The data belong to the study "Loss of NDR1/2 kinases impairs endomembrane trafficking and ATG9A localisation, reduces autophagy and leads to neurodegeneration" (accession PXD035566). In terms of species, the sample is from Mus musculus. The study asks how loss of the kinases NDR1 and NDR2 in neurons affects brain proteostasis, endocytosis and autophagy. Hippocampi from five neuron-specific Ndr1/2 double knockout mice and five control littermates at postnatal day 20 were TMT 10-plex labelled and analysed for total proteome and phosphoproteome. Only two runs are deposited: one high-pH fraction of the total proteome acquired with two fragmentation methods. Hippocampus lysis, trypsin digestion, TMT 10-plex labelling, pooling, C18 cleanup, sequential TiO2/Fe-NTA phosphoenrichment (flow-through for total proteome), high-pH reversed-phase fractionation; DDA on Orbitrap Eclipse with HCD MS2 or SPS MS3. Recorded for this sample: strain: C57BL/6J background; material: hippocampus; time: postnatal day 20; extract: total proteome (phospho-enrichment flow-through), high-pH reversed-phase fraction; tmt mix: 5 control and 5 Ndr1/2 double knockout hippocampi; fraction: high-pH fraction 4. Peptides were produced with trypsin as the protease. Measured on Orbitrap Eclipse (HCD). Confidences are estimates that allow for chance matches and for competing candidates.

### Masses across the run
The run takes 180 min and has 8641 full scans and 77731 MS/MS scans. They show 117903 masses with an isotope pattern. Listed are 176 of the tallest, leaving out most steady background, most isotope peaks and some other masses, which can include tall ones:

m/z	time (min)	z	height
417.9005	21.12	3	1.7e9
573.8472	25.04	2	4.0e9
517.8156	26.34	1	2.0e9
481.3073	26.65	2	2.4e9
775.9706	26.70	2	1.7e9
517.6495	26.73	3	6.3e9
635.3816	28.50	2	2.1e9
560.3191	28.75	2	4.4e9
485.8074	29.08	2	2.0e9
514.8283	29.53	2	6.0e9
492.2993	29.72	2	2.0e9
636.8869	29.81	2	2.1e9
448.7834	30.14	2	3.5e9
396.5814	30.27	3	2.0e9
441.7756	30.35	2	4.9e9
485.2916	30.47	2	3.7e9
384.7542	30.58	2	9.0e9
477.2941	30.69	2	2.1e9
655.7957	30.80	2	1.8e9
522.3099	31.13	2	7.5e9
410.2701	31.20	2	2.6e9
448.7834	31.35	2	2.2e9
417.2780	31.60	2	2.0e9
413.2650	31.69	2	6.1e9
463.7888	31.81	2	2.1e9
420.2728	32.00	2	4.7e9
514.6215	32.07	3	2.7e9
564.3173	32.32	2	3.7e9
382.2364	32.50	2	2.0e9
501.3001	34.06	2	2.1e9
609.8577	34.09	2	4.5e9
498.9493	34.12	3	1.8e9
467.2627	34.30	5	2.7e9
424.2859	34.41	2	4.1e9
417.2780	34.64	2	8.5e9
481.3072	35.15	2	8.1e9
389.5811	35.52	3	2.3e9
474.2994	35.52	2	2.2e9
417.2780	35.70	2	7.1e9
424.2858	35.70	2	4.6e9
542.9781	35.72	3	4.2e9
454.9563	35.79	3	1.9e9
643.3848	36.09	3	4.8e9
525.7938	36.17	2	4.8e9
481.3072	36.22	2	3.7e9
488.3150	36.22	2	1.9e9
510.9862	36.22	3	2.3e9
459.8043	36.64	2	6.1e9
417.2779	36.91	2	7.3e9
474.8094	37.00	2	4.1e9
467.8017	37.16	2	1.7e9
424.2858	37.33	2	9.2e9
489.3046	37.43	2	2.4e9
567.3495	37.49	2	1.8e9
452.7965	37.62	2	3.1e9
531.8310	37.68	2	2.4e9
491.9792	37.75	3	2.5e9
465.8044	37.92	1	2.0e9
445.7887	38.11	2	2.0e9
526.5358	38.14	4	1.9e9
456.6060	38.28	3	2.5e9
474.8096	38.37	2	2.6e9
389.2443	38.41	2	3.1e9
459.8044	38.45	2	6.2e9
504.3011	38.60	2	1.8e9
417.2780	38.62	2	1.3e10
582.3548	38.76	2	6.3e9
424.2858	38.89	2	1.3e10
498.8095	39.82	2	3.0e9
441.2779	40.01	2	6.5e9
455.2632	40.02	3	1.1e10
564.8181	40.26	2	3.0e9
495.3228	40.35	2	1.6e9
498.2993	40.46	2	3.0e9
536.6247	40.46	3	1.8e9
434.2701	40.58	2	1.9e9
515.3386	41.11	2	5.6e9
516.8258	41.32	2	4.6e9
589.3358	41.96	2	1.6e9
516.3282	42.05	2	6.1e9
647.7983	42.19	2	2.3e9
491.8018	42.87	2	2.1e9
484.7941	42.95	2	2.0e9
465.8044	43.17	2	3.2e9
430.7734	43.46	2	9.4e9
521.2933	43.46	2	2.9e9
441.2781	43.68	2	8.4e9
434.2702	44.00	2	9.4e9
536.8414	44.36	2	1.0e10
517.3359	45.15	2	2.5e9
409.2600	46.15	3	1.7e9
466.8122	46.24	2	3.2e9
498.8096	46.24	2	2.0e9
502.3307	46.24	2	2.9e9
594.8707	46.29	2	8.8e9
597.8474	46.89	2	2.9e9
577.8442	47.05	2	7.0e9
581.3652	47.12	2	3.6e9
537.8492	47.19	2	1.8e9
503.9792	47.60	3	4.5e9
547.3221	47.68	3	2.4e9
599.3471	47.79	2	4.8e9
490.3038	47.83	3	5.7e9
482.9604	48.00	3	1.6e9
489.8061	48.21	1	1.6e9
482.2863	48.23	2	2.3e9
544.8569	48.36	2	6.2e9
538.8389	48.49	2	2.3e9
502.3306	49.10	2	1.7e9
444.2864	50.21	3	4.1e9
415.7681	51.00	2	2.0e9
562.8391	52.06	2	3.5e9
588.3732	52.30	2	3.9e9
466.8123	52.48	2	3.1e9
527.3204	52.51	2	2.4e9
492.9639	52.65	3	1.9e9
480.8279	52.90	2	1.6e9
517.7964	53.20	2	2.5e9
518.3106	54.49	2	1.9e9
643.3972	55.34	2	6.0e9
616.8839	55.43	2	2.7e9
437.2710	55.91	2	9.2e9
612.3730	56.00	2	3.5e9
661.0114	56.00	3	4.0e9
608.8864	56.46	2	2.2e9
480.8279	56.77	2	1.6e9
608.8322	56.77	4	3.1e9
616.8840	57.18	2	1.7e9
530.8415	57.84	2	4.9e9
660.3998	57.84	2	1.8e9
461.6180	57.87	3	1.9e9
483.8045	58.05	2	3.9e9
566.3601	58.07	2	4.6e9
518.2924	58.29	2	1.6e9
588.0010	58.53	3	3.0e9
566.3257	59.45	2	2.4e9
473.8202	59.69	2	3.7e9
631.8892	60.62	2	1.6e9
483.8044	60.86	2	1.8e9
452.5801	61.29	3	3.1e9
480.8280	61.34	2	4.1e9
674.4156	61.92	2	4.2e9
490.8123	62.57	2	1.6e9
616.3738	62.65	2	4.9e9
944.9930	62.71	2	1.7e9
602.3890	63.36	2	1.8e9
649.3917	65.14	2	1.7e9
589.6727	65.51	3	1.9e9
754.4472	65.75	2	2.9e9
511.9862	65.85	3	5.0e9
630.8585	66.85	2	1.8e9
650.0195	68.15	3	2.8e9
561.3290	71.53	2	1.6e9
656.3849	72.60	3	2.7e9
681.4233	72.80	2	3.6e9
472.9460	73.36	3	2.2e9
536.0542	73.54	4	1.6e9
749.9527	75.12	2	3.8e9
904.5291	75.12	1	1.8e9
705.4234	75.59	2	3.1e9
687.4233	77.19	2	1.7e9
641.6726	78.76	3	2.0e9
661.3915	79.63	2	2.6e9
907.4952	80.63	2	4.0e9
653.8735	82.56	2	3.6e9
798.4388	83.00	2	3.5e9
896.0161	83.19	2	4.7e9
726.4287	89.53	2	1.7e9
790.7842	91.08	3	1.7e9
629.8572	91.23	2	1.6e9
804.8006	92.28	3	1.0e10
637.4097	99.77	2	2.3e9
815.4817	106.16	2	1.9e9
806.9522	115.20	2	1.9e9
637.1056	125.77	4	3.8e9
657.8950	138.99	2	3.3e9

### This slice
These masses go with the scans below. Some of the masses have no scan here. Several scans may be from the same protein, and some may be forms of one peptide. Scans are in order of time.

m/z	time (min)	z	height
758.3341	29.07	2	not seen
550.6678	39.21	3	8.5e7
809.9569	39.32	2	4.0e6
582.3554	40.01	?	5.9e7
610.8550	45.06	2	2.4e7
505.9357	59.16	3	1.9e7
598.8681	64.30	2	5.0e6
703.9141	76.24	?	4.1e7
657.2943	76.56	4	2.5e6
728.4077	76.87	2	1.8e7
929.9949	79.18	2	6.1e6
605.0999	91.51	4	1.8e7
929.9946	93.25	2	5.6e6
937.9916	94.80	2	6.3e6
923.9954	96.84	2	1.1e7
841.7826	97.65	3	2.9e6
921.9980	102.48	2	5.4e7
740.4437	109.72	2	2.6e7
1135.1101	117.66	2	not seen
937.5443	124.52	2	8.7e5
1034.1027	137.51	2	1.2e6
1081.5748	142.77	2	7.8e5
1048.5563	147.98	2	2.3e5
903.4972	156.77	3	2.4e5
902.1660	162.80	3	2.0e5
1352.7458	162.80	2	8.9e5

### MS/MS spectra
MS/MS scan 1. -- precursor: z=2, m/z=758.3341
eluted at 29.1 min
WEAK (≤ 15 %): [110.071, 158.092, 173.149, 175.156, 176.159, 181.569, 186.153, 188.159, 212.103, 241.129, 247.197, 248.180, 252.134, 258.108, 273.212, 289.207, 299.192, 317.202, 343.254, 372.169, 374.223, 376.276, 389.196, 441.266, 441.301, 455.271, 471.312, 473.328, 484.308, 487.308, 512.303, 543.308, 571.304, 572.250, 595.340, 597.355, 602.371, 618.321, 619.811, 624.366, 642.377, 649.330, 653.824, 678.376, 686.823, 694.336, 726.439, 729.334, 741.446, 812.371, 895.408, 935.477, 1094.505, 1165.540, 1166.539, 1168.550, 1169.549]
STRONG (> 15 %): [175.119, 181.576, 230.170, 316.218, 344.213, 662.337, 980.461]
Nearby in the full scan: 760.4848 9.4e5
Peptide: (tmt)-NPSM(ox)M(ox)QEMMR
Chance of being right: 0.30
Other candidates: (tmt)-NPSM(ox)MQEM(ox)MR, probability 0.20; (tmt)-NPSM(ox)MQEMM(ox)R, probability 0.15; (tmt)-NPSMM(ox)QEM(ox)MR, probability 0.15
Positional isomers that this scan does not fully resolve.
Source protein: Ubiquilin-3 (Ubqln3, Q8C5U9), if the peptide is right
Assignments under the best match: [(230.170, "whole tag"), (344.213, "b1"), (316.218, "a1"), (175.119, "y1"), (441.266, "b2"), (158.092, "y1-NH3")]

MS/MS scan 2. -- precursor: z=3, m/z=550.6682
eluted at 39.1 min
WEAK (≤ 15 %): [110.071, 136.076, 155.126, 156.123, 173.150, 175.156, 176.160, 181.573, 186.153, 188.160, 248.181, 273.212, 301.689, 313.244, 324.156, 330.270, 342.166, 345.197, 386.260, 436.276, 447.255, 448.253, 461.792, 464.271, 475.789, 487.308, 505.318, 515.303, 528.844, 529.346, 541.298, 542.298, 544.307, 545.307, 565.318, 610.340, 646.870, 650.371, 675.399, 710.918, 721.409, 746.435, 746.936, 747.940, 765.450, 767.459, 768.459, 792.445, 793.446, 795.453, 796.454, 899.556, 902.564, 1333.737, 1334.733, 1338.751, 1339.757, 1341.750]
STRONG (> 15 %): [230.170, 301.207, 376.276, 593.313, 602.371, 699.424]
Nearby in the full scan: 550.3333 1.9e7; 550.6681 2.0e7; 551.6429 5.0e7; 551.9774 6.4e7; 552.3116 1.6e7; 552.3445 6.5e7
Peptide: unknown

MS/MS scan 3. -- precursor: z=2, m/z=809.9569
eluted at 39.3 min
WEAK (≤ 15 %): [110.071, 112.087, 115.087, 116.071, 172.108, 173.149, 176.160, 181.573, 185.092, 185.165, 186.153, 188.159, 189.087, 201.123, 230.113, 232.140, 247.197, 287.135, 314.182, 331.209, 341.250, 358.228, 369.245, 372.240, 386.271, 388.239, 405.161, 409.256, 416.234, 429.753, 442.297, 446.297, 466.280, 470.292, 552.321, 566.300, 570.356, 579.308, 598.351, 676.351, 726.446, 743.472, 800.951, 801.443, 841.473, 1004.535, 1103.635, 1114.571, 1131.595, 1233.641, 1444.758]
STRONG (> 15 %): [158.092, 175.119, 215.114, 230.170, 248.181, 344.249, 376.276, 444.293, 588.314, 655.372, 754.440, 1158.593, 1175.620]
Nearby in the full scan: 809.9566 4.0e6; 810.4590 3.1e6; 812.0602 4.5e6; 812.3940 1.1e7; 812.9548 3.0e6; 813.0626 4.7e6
Peptide: (tmt)-RTQGVSTTDLVGR
Chance of being right: 0.99
Source protein: Ethanolamine-phosphate cytidylyltransferase (Pcyt2, Q922E4)
Assignments: [(230.170, "whole tag"), (444.293, "y4"), (588.314, "b9^2"), (1175.620, "b9"), (175.119, "y1"), (655.372, "b4-NH3"), (158.092, "y1-NH3"), (1158.593, "b9-NH3"), (754.440, "b5-NH3"), (215.114, "y2-NH3"), (232.140, "y2"), (801.443, "precursor-NH3^2"), (598.351, "b3-NH3"), (1233.641, "y12"), (386.271, "b1"), (314.182, "y3-NH3"), (470.292, "b2-NH3"), (112.087, "immonium R-NH3"), (841.473, "b6-NH3"), (331.209, "y3"), (1004.535, "y10"), (287.135, "int(TQG)"), (405.161, "int(STTD)"), (230.113, "int(TQ)"), (189.087, "int(ST)"), (579.308, "b9-H2O^2"), (429.753, "b6^2"), (800.951, "precursor-H2O^2")]

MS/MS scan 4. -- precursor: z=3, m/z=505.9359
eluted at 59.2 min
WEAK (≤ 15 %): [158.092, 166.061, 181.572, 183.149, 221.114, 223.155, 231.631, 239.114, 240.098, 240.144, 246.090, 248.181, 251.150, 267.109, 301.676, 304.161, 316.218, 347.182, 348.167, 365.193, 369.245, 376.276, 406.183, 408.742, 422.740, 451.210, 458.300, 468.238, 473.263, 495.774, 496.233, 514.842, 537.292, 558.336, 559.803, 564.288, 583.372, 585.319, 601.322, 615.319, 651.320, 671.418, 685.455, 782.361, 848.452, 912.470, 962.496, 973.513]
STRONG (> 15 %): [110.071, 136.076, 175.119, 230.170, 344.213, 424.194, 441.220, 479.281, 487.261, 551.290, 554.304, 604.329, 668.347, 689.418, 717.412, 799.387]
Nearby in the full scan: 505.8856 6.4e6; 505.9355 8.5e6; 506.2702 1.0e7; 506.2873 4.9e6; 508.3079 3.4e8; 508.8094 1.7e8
Peptide: (tmt)-NYPIMNLHER
Chance of being right: 0.99
Source protein: Ethanolamine-phosphate cytidylyltransferase (Pcyt2, Q922E4)
Assignments: [(344.213, "b1"), (479.281, "a2"), (110.071, "immonium H"), (799.387, "y6"), (230.170, "whole tag"), (175.119, "y1"), (668.347, "y5"), (717.412, "b4"), (136.076, "immonium Y"), (441.220, "y3"), (424.194, "y3-NH3"), (604.329, "b3"), (554.304, "y4"), (689.418, "a4"), (304.161, "y2"), (316.218, "a1"), (251.150, "int(LH)"), (651.320, "y5-NH3"), (267.109, "int(HE)"), (365.193, "int(NLH)"), (782.361, "y6-NH3"), (221.114, "y3^2"), (223.155, "int(LH-CO)"), (912.470, "y7"), (246.090, "int(MN)"), (848.452, "b5"), (496.233, "int(MNLH)"), (158.092, "y1-NH3"), (239.114, "int(HE-CO)"), (962.496, "b6")]

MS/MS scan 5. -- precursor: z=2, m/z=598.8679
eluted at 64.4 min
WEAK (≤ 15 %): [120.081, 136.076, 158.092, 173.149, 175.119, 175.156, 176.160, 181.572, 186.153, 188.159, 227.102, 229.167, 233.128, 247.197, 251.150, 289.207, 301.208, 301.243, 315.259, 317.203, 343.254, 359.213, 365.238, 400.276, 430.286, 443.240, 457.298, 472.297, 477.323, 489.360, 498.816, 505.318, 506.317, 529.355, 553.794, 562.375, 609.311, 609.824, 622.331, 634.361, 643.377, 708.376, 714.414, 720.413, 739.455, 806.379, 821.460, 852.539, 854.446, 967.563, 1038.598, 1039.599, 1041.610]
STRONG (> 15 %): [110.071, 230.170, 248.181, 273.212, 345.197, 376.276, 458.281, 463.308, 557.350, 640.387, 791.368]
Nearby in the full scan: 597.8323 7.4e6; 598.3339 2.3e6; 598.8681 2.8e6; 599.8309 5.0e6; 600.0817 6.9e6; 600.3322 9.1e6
Peptide: no confident match

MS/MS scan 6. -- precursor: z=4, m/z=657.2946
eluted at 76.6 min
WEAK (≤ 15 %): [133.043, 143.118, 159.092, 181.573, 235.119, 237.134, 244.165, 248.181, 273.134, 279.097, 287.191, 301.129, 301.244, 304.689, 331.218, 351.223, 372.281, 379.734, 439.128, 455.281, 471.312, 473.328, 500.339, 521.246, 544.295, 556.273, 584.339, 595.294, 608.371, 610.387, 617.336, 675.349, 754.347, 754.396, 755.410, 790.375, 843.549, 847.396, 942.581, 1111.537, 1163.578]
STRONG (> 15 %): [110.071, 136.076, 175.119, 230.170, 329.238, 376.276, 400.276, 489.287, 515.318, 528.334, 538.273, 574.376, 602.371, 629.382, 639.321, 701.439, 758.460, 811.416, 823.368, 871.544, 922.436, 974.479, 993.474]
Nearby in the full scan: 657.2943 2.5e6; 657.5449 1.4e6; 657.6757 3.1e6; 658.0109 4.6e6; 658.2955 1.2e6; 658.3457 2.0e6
Peptide: (tmt)-VWC(cam)DGC(cam)YDMVHYGHSNQLR
Chance of being right: 0.99
Source protein: Ethanolamine-phosphate cytidylyltransferase (Pcyt2, Q922E4)
Assignments: [(230.170, "whole tag"), (110.071, "immonium H"), (329.238, "b1"), (811.416, "y7"), (974.479, "y8"), (136.076, "immonium Y"), (175.119, "y1"), (515.318, "b2"), (301.244, "a1"), (790.375, "b4"), (1111.537, "y9"), (133.043, "immonium C(cam)"), (617.336, "y5"), (847.396, "b5"), (159.092, "immonium W"), (675.349, "b3"), (556.273, "y9^2"), (754.396, "y6"), (439.128, "int(C(cam)YD)")]

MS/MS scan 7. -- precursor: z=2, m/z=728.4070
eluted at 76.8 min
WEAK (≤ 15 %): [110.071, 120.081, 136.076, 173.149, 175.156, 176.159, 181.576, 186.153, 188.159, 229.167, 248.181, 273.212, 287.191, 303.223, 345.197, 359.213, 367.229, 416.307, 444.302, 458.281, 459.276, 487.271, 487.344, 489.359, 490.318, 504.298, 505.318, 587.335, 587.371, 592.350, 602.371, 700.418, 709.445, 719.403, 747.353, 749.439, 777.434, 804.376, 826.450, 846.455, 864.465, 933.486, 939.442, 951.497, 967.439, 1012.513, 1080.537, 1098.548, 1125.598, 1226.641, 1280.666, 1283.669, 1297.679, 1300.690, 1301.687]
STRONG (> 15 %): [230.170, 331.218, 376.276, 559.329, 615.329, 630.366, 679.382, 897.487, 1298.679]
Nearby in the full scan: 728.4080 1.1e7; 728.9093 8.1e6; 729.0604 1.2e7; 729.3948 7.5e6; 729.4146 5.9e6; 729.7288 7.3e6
Peptide: (tmt)-TLDAFSSEK(tmt)
Chance of being right: 0.99
Source protein: Serine/threonine-protein phosphatase CPPED1 (Cpped1, Q8BFS6)
Assignments: [(230.170, "whole tag"), (559.329, "b3"), (376.276, "y1"), (331.218, "b1"), (897.487, "y6"), (630.366, "b4"), (679.382, "y4"), (777.434, "b5"), (826.450, "y5"), (303.223, "a1"), (592.350, "y3"), (1012.513, "y7"), (444.302, "b2"), (505.318, "y2"), (749.439, "a5"), (1125.598, "y8"), (864.465, "b6"), (1080.537, "b8"), (416.307, "a2"), (719.403, "precursor-H2O^2"), (933.486, "b7-H2O"), (846.455, "b6-H2O"), (120.081, "immonium F"), (951.497, "b7"), (602.371, "a4")]

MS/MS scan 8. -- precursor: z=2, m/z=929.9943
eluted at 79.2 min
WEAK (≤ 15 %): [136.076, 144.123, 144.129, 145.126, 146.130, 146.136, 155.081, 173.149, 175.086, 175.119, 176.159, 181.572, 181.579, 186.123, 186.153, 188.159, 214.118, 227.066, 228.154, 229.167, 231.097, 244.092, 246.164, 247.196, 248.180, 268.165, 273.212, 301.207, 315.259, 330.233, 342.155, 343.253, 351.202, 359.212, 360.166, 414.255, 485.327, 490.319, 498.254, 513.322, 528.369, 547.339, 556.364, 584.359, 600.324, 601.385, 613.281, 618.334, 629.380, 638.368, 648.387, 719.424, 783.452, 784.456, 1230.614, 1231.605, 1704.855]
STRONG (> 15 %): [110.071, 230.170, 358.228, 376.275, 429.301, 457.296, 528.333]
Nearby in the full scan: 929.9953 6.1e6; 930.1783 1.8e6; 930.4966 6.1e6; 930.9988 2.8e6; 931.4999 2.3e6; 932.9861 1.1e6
Peptide: (tmt)-AGVATPGLTEDQLW(ox)R
Chance of being right: 0.75
Source protein: Sideroflexin-3 (Sfxn3, Q91V61), if the peptide is right
Assignments: [(230.170, "whole tag"), (457.296, "b3"), (358.228, "b2"), (528.333, "b4"), (429.301, "a3"), (301.207, "b1"), (175.119, "y1"), (618.334, "y4"), (273.212, "a1"), (629.380, "b5"), (360.166, "y2-NH3"), (268.165, "int(PGL)"), (601.385, "a5"), (613.281, "int(PGLTED)"), (600.324, "y4-H2O"), (330.233, "a2"), (783.452, "b7"), (498.254, "int(PGLTE)"), (1230.614, "y10")]

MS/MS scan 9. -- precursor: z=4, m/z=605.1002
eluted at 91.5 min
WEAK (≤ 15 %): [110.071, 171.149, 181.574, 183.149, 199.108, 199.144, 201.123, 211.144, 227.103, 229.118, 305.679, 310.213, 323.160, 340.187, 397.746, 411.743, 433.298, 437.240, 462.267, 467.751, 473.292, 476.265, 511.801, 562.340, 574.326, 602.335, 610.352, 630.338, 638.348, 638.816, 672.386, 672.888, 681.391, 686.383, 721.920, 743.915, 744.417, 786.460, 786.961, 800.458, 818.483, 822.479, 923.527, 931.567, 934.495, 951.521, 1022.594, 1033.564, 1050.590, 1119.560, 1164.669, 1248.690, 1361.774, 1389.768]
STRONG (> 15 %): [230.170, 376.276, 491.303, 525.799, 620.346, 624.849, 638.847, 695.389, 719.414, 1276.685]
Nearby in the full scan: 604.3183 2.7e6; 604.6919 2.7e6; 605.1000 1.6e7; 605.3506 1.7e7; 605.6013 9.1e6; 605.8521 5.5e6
Peptide: (tmt)-GHRIEEVPELPLVVEDK(tmt)
Chance of being right: 0.99
Source protein: Large ribosomal subunit protein uL4 (Rpl4, Q9D8E6)
Assignments: [(638.847, "b9^2"), (695.389, "b10^2"), (620.346, "y3"), (376.276, "y1"), (491.303, "y2"), (719.414, "y4"), (525.799, "b7^2"), (230.170, "whole tag"), (1276.685, "b9"), (476.265, "b6^2"), (744.417, "b11^2 M+1"), (743.915, "b11^2"), (183.149, "int(LP-CO)"), (211.144, "int(LP)"), (1050.590, "b7"), (800.458, "b12^2"), (818.483, "y5"), (951.521, "b6"), (574.326, "b8^2"), (227.103, "int(PE)"), (1389.768, "b10"), (602.335, "y3-H2O"), (1248.690, "a9"), (201.123, "int(EV-CO)"), (340.187, "int(PEL)"), (171.149, "int(VV-CO)"), (1022.594, "a7"), (110.071, "immonium H"), (1361.774, "a10"), (411.743, "b5^2"), (310.213, "int(PLV)"), (467.751, "b6-NH3^2"), (229.118, "int(EV)"), (1033.564, "b7-NH3"), (473.292, "y2-H2O"), (199.108, "int(PE-CO)"), (934.495, "b6-NH3"), (562.340, "b3-H2O"), (931.567, "y6"), (686.383, "b10-H2O^2"), (199.144, "int(VV)"), (822.479, "b5"), (923.527, "a6"), (437.240, "int(PELP)"), (630.338, "b9-NH3^2")]

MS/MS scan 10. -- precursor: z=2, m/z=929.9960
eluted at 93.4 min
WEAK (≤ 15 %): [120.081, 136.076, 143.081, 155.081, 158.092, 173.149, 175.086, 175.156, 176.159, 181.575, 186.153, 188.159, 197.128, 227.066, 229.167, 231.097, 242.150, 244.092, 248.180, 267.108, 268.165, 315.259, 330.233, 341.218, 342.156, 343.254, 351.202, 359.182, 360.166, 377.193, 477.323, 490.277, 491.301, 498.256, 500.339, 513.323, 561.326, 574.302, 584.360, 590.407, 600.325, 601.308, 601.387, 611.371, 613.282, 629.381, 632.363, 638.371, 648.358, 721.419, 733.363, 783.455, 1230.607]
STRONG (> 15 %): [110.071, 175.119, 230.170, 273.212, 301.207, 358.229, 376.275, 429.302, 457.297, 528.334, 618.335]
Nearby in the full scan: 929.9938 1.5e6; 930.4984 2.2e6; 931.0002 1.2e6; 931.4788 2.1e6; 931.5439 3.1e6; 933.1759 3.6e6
Peptide: (tmt)-AGVATPGLTEDQLW(ox)R
Chance of being right: 0.90
Source protein: Sideroflexin-3 (Sfxn3, Q91V61)
Assignments: [(230.170, "whole tag"), (358.229, "b2"), (457.297, "b3"), (528.334, "b4"), (429.302, "a3"), (618.335, "y4"), (301.207, "b1"), (273.212, "a1"), (175.119, "y1"), (629.381, "b5"), (360.166, "y2-NH3"), (783.455, "b7"), (1230.607, "y10"), (613.282, "int(PGLTED)"), (601.387, "a5"), (330.233, "a2"), (733.363, "y5"), (268.165, "int(PGL)"), (500.339, "a4"), (377.193, "y2"), (158.092, "y1-NH3"), (600.325, "y4-H2O"), (601.308, "y4-NH3"), (498.256, "int(PGLTE)"), (490.277, "y3"), (359.182, "y2-H2O"), (611.371, "b5-H2O")]

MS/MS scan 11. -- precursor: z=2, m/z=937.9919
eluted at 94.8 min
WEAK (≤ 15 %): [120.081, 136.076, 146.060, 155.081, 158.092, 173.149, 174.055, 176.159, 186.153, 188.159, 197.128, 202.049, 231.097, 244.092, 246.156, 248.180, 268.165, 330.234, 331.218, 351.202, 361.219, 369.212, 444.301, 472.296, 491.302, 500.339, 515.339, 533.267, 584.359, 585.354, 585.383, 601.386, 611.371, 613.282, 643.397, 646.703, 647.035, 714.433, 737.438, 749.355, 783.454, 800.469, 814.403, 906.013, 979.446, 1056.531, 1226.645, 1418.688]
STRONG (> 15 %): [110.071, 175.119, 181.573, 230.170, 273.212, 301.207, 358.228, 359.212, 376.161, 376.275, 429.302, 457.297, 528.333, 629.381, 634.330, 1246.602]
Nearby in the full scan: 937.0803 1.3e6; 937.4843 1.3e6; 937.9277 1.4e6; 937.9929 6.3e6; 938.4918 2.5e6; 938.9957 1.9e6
Relative to scan 10, this peptide measures about 15.99 Da heavier. The peaks in common include that scan's b1, b2, b3, b4, b5, b7 and y1. Moved by the same mass: that scan's y4 to 634.330, y5 to 749.355, y10 to 1246.602.
Peptide: (tmt)-AGVATPGLTEDQLW(diox)R
Chance of being right: 0.90
Source protein: Sideroflexin-3 (Sfxn3, Q91V61)
Assignments: [(230.170, "whole tag"), (457.297, "b3"), (358.228, "b2"), (376.161, "y2-NH3"), (528.333, "b4"), (634.330, "y4"), (429.302, "a3"), (301.207, "b1"), (175.119, "y1"), (273.212, "a1"), (629.381, "b5"), (1246.602, "y10"), (155.081, "int(PG)"), (330.234, "a2"), (783.454, "b7"), (749.355, "y5"), (158.092, "y1-NH3"), (244.092, "int(DQ)"), (613.282, "int(PGLTED)"), (601.386, "a5"), (1418.688, "y12"), (500.339, "a4"), (231.097, "int(TE)"), (268.165, "int(PGL)"), (369.212, "int(VATP)"), (611.371, "b5-H2O"), (979.446, "y7")]

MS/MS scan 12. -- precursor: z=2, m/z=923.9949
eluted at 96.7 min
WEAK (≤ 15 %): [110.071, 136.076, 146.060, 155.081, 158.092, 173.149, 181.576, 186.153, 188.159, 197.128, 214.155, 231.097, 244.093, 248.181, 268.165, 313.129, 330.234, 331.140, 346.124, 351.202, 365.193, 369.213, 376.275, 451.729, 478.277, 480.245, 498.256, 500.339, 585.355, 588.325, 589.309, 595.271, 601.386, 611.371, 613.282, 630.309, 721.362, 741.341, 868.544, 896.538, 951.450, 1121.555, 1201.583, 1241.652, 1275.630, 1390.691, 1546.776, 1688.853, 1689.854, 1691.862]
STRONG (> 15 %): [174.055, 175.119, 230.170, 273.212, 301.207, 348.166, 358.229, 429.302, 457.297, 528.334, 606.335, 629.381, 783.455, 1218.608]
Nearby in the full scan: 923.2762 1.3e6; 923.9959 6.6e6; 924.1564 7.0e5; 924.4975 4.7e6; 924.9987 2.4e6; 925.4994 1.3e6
Against scan 10, the neutral mass is about 12.00 Da lighter. Recurring here: that scan's b1, b2, b3, b4, b5, b7 and y1. Shifted by that mass: that scan's y2 to 365.193, y3 to 478.277, y4 to 606.335, y5 to 721.362, y10 to 1218.608.
Peptide: (tmt)-AGVATPGLTEDQLW(kyn)R
Chance of being right: 0.90
Source protein: Sideroflexin-3 (Sfxn3, Q91V61)
Assignments: [(230.170, "whole tag"), (457.297, "b3"), (358.229, "b2"), (606.335, "y4"), (528.334, "b4"), (429.302, "a3"), (629.381, "b5"), (301.207, "b1"), (175.119, "y1"), (348.166, "y2-NH3"), (273.212, "a1"), (1218.608, "y10"), (783.455, "b7"), (155.081, "int(PG)"), (601.386, "a5"), (721.362, "y5"), (613.282, "int(PGLTED)"), (268.165, "int(PGL)"), (330.234, "a2"), (588.325, "y4-H2O"), (244.093, "int(DQ)"), (500.339, "a4"), (1390.691, "y12"), (158.092, "y1-NH3"), (365.193, "y2"), (896.538, "b8"), (498.256, "int(PGLTE)"), (231.097, "int(TE)"), (346.124, "int(TED)"), (611.371, "b5-H2O"), (589.309, "y4-NH3"), (369.213, "int(VATP)"), (1121.555, "y9"), (1241.652, "b11"), (478.277, "y3"), (868.544, "a8"), (1201.583, "y10-NH3"), (951.450, "y7"), (1546.776, "y14")]

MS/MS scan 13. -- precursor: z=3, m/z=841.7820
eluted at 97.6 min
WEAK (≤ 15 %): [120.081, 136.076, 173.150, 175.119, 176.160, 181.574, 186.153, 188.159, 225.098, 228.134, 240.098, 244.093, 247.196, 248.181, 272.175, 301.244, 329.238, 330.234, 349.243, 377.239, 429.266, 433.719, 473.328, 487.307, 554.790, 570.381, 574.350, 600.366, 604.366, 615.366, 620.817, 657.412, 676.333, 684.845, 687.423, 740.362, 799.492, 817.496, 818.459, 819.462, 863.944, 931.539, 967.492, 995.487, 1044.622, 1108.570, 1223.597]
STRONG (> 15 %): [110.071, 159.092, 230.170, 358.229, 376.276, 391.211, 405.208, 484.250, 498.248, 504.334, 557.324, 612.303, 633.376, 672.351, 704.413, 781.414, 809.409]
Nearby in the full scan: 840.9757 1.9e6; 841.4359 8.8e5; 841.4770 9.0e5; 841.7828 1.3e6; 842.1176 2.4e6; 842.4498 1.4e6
Peptide: (tmt)-QAQDHWLDQQLNIAEQK(tmt)
Chance of being right: 0.99
Source protein: Serine/threonine-protein phosphatase CPPED1 (Cpped1, Q8BFS6)
Assignments: [(672.351, "b4"), (230.170, "whole tag"), (110.071, "immonium H"), (376.276, "y1"), (809.409, "b5"), (159.092, "immonium W"), (405.208, "b5^2"), (704.413, "y4"), (498.248, "b6^2"), (612.303, "b8^2"), (504.334, "y2"), (633.376, "y3"), (358.229, "b1"), (484.250, "int(QQLN)"), (557.324, "b3"), (781.414, "a5"), (429.266, "b2"), (554.790, "b7^2"), (931.539, "y6"), (817.496, "y5"), (676.333, "b9^2"), (995.487, "b6"), (967.492, "a6"), (487.307, "y2-NH3"), (740.362, "b10^2"), (1044.622, "y7"), (244.093, "int(QD)"), (1223.597, "b8"), (228.134, "int(LN)"), (330.234, "a1"), (615.366, "y3-H2O"), (799.492, "y5-H2O"), (1108.570, "b7")]

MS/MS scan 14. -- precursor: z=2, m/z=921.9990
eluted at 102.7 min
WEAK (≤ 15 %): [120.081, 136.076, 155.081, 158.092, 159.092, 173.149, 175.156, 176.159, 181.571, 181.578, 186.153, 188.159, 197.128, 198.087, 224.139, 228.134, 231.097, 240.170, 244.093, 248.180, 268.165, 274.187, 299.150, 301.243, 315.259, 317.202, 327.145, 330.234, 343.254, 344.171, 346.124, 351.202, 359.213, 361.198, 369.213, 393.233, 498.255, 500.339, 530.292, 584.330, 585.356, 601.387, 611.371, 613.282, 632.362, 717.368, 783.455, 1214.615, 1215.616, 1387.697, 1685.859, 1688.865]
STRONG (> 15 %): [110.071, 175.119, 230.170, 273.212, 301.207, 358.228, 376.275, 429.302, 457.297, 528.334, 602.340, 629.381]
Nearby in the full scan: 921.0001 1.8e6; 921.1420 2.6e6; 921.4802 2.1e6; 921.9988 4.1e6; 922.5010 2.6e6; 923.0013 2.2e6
Compared with scan 12, this peptide measures about 3.99 Da lighter. Shared peaks include that scan's b1, b2, b3, b4, b5, b7 and y1. Shifted by that mass: scan 12's y2 to 361.198, y4 to 602.340, y5 to 717.368, y10 to 1214.615.
Peptide: (tmt)-AGVATPGLTEDQLWR
Chance of being right: 0.99
Source protein: Sideroflexin-3 (Sfxn3, Q91V61)
Assignments: [(230.170, "whole tag"), (358.228, "b2"), (457.297, "b3"), (528.334, "b4"), (602.340, "y4"), (429.302, "a3"), (175.119, "y1"), (301.207, "b1"), (273.212, "a1"), (629.381, "b5"), (159.092, "immonium W"), (344.171, "y2-NH3"), (330.234, "a2"), (155.081, "int(PG)"), (244.093, "int(DQ)"), (783.455, "b7"), (158.092, "y1-NH3"), (613.282, "int(PGLTED)"), (601.387, "a5"), (268.165, "int(PGL)"), (231.097, "int(TE)"), (500.339, "a4"), (1214.615, "y10"), (361.198, "y2"), (346.124, "int(TED)"), (717.368, "y5"), (369.213, "int(VATP)"), (584.330, "y4-H2O"), (498.255, "int(PGLTE)"), (611.371, "b5-H2O"), (228.134, "int(GVA)")]

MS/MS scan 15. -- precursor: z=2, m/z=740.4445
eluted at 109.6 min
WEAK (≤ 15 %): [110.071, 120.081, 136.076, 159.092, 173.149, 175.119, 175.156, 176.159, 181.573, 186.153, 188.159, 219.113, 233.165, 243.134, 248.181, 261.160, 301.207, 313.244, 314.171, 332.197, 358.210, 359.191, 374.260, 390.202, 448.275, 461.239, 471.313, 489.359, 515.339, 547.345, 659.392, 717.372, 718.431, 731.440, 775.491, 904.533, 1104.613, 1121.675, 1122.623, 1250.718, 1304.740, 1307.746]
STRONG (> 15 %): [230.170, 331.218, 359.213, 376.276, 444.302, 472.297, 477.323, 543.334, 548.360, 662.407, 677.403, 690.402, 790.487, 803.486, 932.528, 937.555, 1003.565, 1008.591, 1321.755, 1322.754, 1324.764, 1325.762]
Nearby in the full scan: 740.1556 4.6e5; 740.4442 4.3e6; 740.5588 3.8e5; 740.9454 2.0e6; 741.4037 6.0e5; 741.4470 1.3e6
Peptide: (tmt)-ELAFLEATK(tmt)
Chance of being right: 0.99
Source protein: Ethanolamine-phosphate cytidylyltransferase (Pcyt2, Q922E4)
Assignments: [(230.170, "whole tag"), (359.213, "b1"), (543.334, "b3"), (690.402, "b4"), (472.297, "b2"), (932.528, "b6"), (331.218, "a1"), (376.276, "y1"), (548.360, "y3"), (803.486, "b5"), (477.323, "y2"), (677.403, "y4"), (790.487, "y5"), (937.555, "y6"), (1008.591, "y7"), (444.302, "a2"), (1003.565, "b7"), (662.407, "a4"), (1121.675, "y8"), (515.339, "a3"), (120.081, "immonium F"), (1104.613, "b8"), (904.533, "a6"), (775.491, "a5"), (332.197, "int(LAF)"), (659.392, "y4-H2O"), (731.440, "precursor-H2O^2"), (233.165, "int(FL-CO)"), (314.171, "int(LEA)"), (461.239, "int(AFLE)"), (243.134, "int(LE)"), (219.113, "int(AF)"), (390.202, "int(FLE)"), (261.160, "int(FL)")]

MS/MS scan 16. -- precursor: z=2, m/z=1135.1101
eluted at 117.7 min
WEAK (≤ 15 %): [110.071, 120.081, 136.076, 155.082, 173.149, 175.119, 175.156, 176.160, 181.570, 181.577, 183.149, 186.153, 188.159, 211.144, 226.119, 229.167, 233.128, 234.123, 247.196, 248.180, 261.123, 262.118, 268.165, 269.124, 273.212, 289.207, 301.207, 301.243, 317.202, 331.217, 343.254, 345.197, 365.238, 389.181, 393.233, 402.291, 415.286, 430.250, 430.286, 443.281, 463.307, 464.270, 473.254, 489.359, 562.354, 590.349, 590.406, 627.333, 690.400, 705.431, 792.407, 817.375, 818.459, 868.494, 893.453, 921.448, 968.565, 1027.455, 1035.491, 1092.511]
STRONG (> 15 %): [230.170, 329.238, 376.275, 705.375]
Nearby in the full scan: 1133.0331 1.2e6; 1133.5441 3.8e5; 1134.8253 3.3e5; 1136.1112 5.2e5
Peptide: (tmt)-VNFDSENGPIVYDTLK(tmt)
Chance of being right: 0.99
Source protein: Protein tyrosine phosphatase domain-containing protein 1 (Ptpdc1, Q6NZK8)
Assignments: [(230.170, "whole tag"), (376.275, "y1"), (705.375, "b4"), (329.238, "b1"), (301.243, "a1"), (443.281, "b2"), (590.406, "y3"), (136.076, "immonium Y"), (489.359, "y2"), (562.354, "a3"), (1092.511, "b8"), (120.081, "immonium F"), (921.448, "b6"), (792.407, "b5"), (1035.491, "b7"), (705.431, "y4"), (868.494, "y5"), (893.453, "a6"), (590.349, "b3"), (415.286, "a2"), (269.124, "int(NGP)"), (268.165, "int(GPI)")]

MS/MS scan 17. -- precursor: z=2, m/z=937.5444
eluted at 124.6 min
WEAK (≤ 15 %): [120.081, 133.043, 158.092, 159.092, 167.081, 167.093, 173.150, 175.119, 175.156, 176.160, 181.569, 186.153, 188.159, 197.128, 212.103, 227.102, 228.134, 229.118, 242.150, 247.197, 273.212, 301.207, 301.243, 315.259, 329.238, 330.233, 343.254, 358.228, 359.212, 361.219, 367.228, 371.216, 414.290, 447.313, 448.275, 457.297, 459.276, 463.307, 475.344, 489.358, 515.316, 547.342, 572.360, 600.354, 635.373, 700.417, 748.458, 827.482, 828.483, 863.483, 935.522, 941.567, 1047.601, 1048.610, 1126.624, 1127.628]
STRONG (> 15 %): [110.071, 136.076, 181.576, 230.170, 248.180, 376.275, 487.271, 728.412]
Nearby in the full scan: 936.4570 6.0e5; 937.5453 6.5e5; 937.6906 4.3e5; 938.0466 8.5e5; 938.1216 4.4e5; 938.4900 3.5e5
Peptide: (tmt)-QELQVIADLC(cam)VK(tmt)
Chance of being right: 0.99
Source protein: Kynurenine--oxoglutarate transaminase 3 (Kyat3, Q71RI9)
Assignments: [(230.170, "whole tag"), (376.275, "y1"), (487.271, "b2"), (728.412, "b4"), (358.228, "b1"), (600.354, "b3"), (459.276, "a2"), (748.458, "y4"), (475.344, "y2"), (827.482, "b5"), (635.373, "y3"), (330.233, "a1"), (1127.628, "b8 M+1"), (700.417, "a4"), (863.483, "y5"), (1126.624, "b8"), (1048.610, "y7 M+1"), (572.360, "a3"), (1047.601, "y7"), (133.043, "immonium C(cam)")]

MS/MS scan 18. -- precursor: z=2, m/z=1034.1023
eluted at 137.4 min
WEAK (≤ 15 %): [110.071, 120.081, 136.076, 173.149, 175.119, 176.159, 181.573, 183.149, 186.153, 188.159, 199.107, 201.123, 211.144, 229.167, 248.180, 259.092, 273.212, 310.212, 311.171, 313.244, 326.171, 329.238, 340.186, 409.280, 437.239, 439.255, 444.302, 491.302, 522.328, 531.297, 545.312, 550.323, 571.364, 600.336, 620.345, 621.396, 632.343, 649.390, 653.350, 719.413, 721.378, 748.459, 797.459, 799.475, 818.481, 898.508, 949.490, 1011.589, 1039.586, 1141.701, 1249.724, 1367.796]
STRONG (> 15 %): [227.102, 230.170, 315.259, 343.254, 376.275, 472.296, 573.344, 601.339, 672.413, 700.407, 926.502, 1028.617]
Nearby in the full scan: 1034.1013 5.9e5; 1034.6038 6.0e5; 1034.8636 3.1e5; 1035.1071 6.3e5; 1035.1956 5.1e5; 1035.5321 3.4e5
Compared with scan 9, this peptide measures about 350.18 Da lighter. Shared peaks include scan 9's y1, y2, y3, y4 and y5. Moved by the same mass: that scan's b5 to 472.296 (b2 here), b6 to 601.339 (b3 here), b7 to 700.407 (b4 here), b9 to 926.502 (b6 here), b10 to 1039.586 (b7 here).
Peptide: (tmt)-IEEVPELPLVVEDK(tmt)
Chance of being right: 0.99
Source protein: Large ribosomal subunit protein uL4 (Rpl4, Q9D8E6)
Assignments: [(230.170, "whole tag"), (601.339, "b3"), (376.275, "y1"), (472.296, "b2"), (700.407, "b4"), (573.344, "a3"), (343.254, "b1"), (1028.617, "y7"), (315.259, "a1"), (926.502, "b6"), (672.413, "a4"), (227.102, "int(PE)"), (491.302, "y2"), (1367.796, "y10"), (211.144, "int(LP)"), (719.413, "y4"), (340.186, "int(PEL)"), (620.345, "y3"), (1039.586, "b7"), (310.212, "int(PLV)"), (818.481, "y5"), (444.302, "a2"), (183.149, "int(LP-CO)"), (199.107, "int(PE-CO)"), (898.508, "a6"), (550.323, "int(PELPL)"), (649.390, "int(PELPLV)"), (1141.701, "y8"), (409.280, "int(PLVV)"), (437.239, "int(PELP)"), (1011.589, "y7-NH3"), (797.459, "b5"), (653.350, "int(PLVVED)"), (1249.724, "b9"), (259.092, "int(EE)"), (439.255, "int(VPEL)"), (326.171, "int(EVP)")]

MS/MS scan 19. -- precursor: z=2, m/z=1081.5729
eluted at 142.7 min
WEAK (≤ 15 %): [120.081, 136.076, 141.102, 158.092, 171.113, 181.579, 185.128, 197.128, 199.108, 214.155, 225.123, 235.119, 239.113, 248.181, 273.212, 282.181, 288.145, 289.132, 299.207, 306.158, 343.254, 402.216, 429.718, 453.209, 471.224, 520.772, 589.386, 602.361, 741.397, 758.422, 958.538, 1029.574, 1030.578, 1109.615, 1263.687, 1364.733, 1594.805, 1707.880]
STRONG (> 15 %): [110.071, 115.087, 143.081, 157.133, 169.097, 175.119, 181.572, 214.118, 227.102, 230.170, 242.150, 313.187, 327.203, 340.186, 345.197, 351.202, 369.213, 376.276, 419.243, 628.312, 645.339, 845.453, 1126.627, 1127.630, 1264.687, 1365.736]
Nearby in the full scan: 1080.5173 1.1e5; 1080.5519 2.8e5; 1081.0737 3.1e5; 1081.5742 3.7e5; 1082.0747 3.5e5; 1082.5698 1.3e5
Peptide: none found

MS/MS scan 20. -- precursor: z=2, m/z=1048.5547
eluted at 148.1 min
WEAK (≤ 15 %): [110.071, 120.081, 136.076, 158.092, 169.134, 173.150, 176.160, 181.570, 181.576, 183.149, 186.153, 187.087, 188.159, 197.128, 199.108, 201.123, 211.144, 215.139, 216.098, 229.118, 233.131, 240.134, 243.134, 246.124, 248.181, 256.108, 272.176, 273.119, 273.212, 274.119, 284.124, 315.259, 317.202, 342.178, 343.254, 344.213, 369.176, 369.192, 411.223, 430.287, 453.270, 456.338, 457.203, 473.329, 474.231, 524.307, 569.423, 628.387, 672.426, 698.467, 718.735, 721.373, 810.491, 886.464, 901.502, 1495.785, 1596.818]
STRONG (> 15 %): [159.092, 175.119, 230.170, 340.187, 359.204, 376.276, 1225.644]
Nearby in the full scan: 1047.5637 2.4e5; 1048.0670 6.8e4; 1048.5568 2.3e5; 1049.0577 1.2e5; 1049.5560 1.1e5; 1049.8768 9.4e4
Peptide: none found

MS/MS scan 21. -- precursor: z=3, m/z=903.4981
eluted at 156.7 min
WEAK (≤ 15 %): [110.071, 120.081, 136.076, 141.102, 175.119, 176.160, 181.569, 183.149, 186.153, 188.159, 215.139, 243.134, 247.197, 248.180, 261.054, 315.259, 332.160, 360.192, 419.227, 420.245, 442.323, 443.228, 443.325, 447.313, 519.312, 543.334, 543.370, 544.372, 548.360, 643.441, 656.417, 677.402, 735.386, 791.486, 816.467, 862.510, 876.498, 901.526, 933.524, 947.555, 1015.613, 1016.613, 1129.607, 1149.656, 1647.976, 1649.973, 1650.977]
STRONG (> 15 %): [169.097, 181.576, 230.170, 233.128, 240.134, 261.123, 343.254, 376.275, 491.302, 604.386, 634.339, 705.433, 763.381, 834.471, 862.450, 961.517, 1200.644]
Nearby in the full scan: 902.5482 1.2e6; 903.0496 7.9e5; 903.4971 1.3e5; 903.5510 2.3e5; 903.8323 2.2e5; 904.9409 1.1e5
Peptide: (tmt)-W(kyn)VDEVVPAAPYVTTLETLDK(tmt)
Chance of being right: 0.90
Source protein: Ethanolamine-phosphate cytidylyltransferase (Pcyt2, Q922E4)
Assignments: [(230.170, "whole tag"), (376.275, "y1"), (961.517, "b6"), (862.450, "b5"), (763.381, "b4"), (261.123, "int(PY)"), (491.302, "y2"), (233.128, "int(PY-CO)"), (634.339, "b3"), (240.134, "int(PAA)"), (169.097, "int(PA)"), (705.433, "y4"), (834.471, "y5"), (1200.644, "b9"), (604.386, "y3"), (420.245, "b1"), (136.076, "immonium Y"), (1129.607, "b8"), (360.192, "int(PYV)"), (141.102, "int(PA-CO)"), (947.555, "y6"), (735.386, "a4"), (1149.656, "y8"), (519.312, "b2"), (933.524, "a6"), (243.134, "int(LE)"), (816.467, "y5-H2O"), (332.160, "int(APY)"), (215.139, "int(TL)")]

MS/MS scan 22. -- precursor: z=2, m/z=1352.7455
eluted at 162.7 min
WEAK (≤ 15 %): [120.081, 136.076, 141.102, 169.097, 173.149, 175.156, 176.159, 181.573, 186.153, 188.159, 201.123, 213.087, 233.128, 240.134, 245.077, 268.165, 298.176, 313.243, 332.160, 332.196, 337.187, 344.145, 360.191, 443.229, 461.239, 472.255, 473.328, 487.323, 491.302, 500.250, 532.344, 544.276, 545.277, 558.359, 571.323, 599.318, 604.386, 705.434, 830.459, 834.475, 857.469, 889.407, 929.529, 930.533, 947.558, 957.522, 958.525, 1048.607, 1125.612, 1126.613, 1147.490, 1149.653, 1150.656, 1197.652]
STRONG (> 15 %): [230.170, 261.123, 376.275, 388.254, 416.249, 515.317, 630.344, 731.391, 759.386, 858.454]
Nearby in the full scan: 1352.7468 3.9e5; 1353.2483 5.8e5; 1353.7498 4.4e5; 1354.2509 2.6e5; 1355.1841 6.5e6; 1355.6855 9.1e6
Relative to scan 21, this peptide measures about 4.00 Da lighter. The peaks in common include that scan's y1, y2, y3, y4, y5, y6 and y8. Moved by the same mass: scan 21's b1 to 416.249, b2 to 515.317, b3 to 630.344, b4 to 759.386, b5 to 858.454.
Peptide: (tmt)-WVDEVVPAAPYVTTLETLDK(tmt)
Chance of being right: 0.99
Source protein: Ethanolamine-phosphate cytidylyltransferase (Pcyt2, Q922E4)
Assignments: [(230.170, "whole tag"), (759.386, "b4"), (630.344, "b3"), (376.275, "y1"), (416.249, "b1"), (858.454, "b5"), (261.123, "int(PY)"), (731.391, "a4"), (515.317, "b2"), (388.254, "a1"), (233.128, "int(PY-CO)"), (830.459, "a5"), (958.525, "b6 M+1"), (957.522, "b6"), (240.134, "int(PAA)"), (360.191, "int(PYV)"), (169.097, "int(PA)"), (491.302, "y2"), (705.434, "y4"), (344.145, "int(VDE)"), (487.323, "a2"), (604.386, "y3"), (500.250, "int(PAAPY)"), (136.076, "immonium Y"), (834.475, "y5"), (930.533, "y6-NH3"), (141.102, "int(PA-CO)"), (461.239, "int(PYVT)"), (245.077, "int(DE)"), (1126.613, "b8 M+1"), (929.529, "a6"), (1048.607, "y7"), (201.123, "int(VT)"), (1150.656, "y8 M+1"), (1125.612, "b8"), (1149.653, "y8"), (599.318, "int(PAAPYV)"), (337.187, "int(PAAP)"), (947.558, "y6"), (332.160, "int(APY)"), (268.165, "int(VPA)")]

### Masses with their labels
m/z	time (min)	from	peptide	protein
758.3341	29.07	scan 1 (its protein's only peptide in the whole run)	(tmt)-NPSM(ox)M(ox)QEMMR (only a guess)	Ubqln3, if the peptide is right (rests on one peptide)
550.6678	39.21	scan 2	not assigned	-
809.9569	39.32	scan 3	(tmt)-RTQGVSTTDLVGR	Pcyt2
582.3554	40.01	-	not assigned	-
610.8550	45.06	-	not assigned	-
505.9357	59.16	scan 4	(tmt)-NYPIMNLHER	Pcyt2
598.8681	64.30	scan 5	not assigned	-
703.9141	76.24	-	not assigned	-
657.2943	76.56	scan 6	(tmt)-VWC(cam)DGC(cam)YDMVHYGHSNQLR	Pcyt2
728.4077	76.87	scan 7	(tmt)-TLDAFSSEK(tmt)	Cpped1
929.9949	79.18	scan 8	(tmt)-AGVATPGLTEDQLW(ox)R (uncertain)	Sfxn3, if the peptide is right
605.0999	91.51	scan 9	(tmt)-GHRIEEVPELPLVVEDK(tmt)	Rpl4
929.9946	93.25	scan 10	(tmt)-AGVATPGLTEDQLW(ox)R	Sfxn3
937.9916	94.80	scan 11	(tmt)-AGVATPGLTEDQLW(diox)R	Sfxn3
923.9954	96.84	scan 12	(tmt)-AGVATPGLTEDQLW(kyn)R	Sfxn3
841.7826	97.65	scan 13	(tmt)-QAQDHWLDQQLNIAEQK(tmt)	Cpped1
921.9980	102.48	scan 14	(tmt)-AGVATPGLTEDQLWR	Sfxn3
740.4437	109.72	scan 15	(tmt)-ELAFLEATK(tmt)	Pcyt2
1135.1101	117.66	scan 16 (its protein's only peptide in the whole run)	(tmt)-VNFDSENGPIVYDTLK(tmt)	Ptpdc1 (rests on one peptide)
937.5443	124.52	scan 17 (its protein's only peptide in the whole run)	(tmt)-QELQVIADLC(cam)VK(tmt)	Kyat3 (rests on one peptide)
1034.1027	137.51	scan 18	(tmt)-IEEVPELPLVVEDK(tmt)	Rpl4
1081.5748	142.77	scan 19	not assigned	-
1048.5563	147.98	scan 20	not assigned	-
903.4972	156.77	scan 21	(tmt)-W(kyn)VDEVVPAAPYVTTLETLDK(tmt)	Pcyt2
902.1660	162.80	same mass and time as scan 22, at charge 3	(tmt)-WVDEVVPAAPYVTTLETLDK(tmt)	Pcyt2
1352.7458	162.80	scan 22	(tmt)-WVDEVVPAAPYVTTLETLDK(tmt)	Pcyt2

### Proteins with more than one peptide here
- Scans 3, 4, 6, 15, 21 and 22: 5 peptides of Ethanolamine-phosphate cytidylyltransferase (Pcyt2, Q922E4). These scans cover residues 25-43, 85-104, 140-152, 280-289 and 385-393 of its 404 residues.
- Scans 7 and 13: 2 peptides of Serine/threonine-protein phosphatase CPPED1 (Cpped1, Q8BFS6). These scans cover residues 17-25 and 179-195 of its 312 residues.
- Scans 9 and 18: 2 peptides of Large ribosomal subunit protein uL4 (Rpl4, Q9D8E6). These scans cover residues 141-157 of its 419 residues.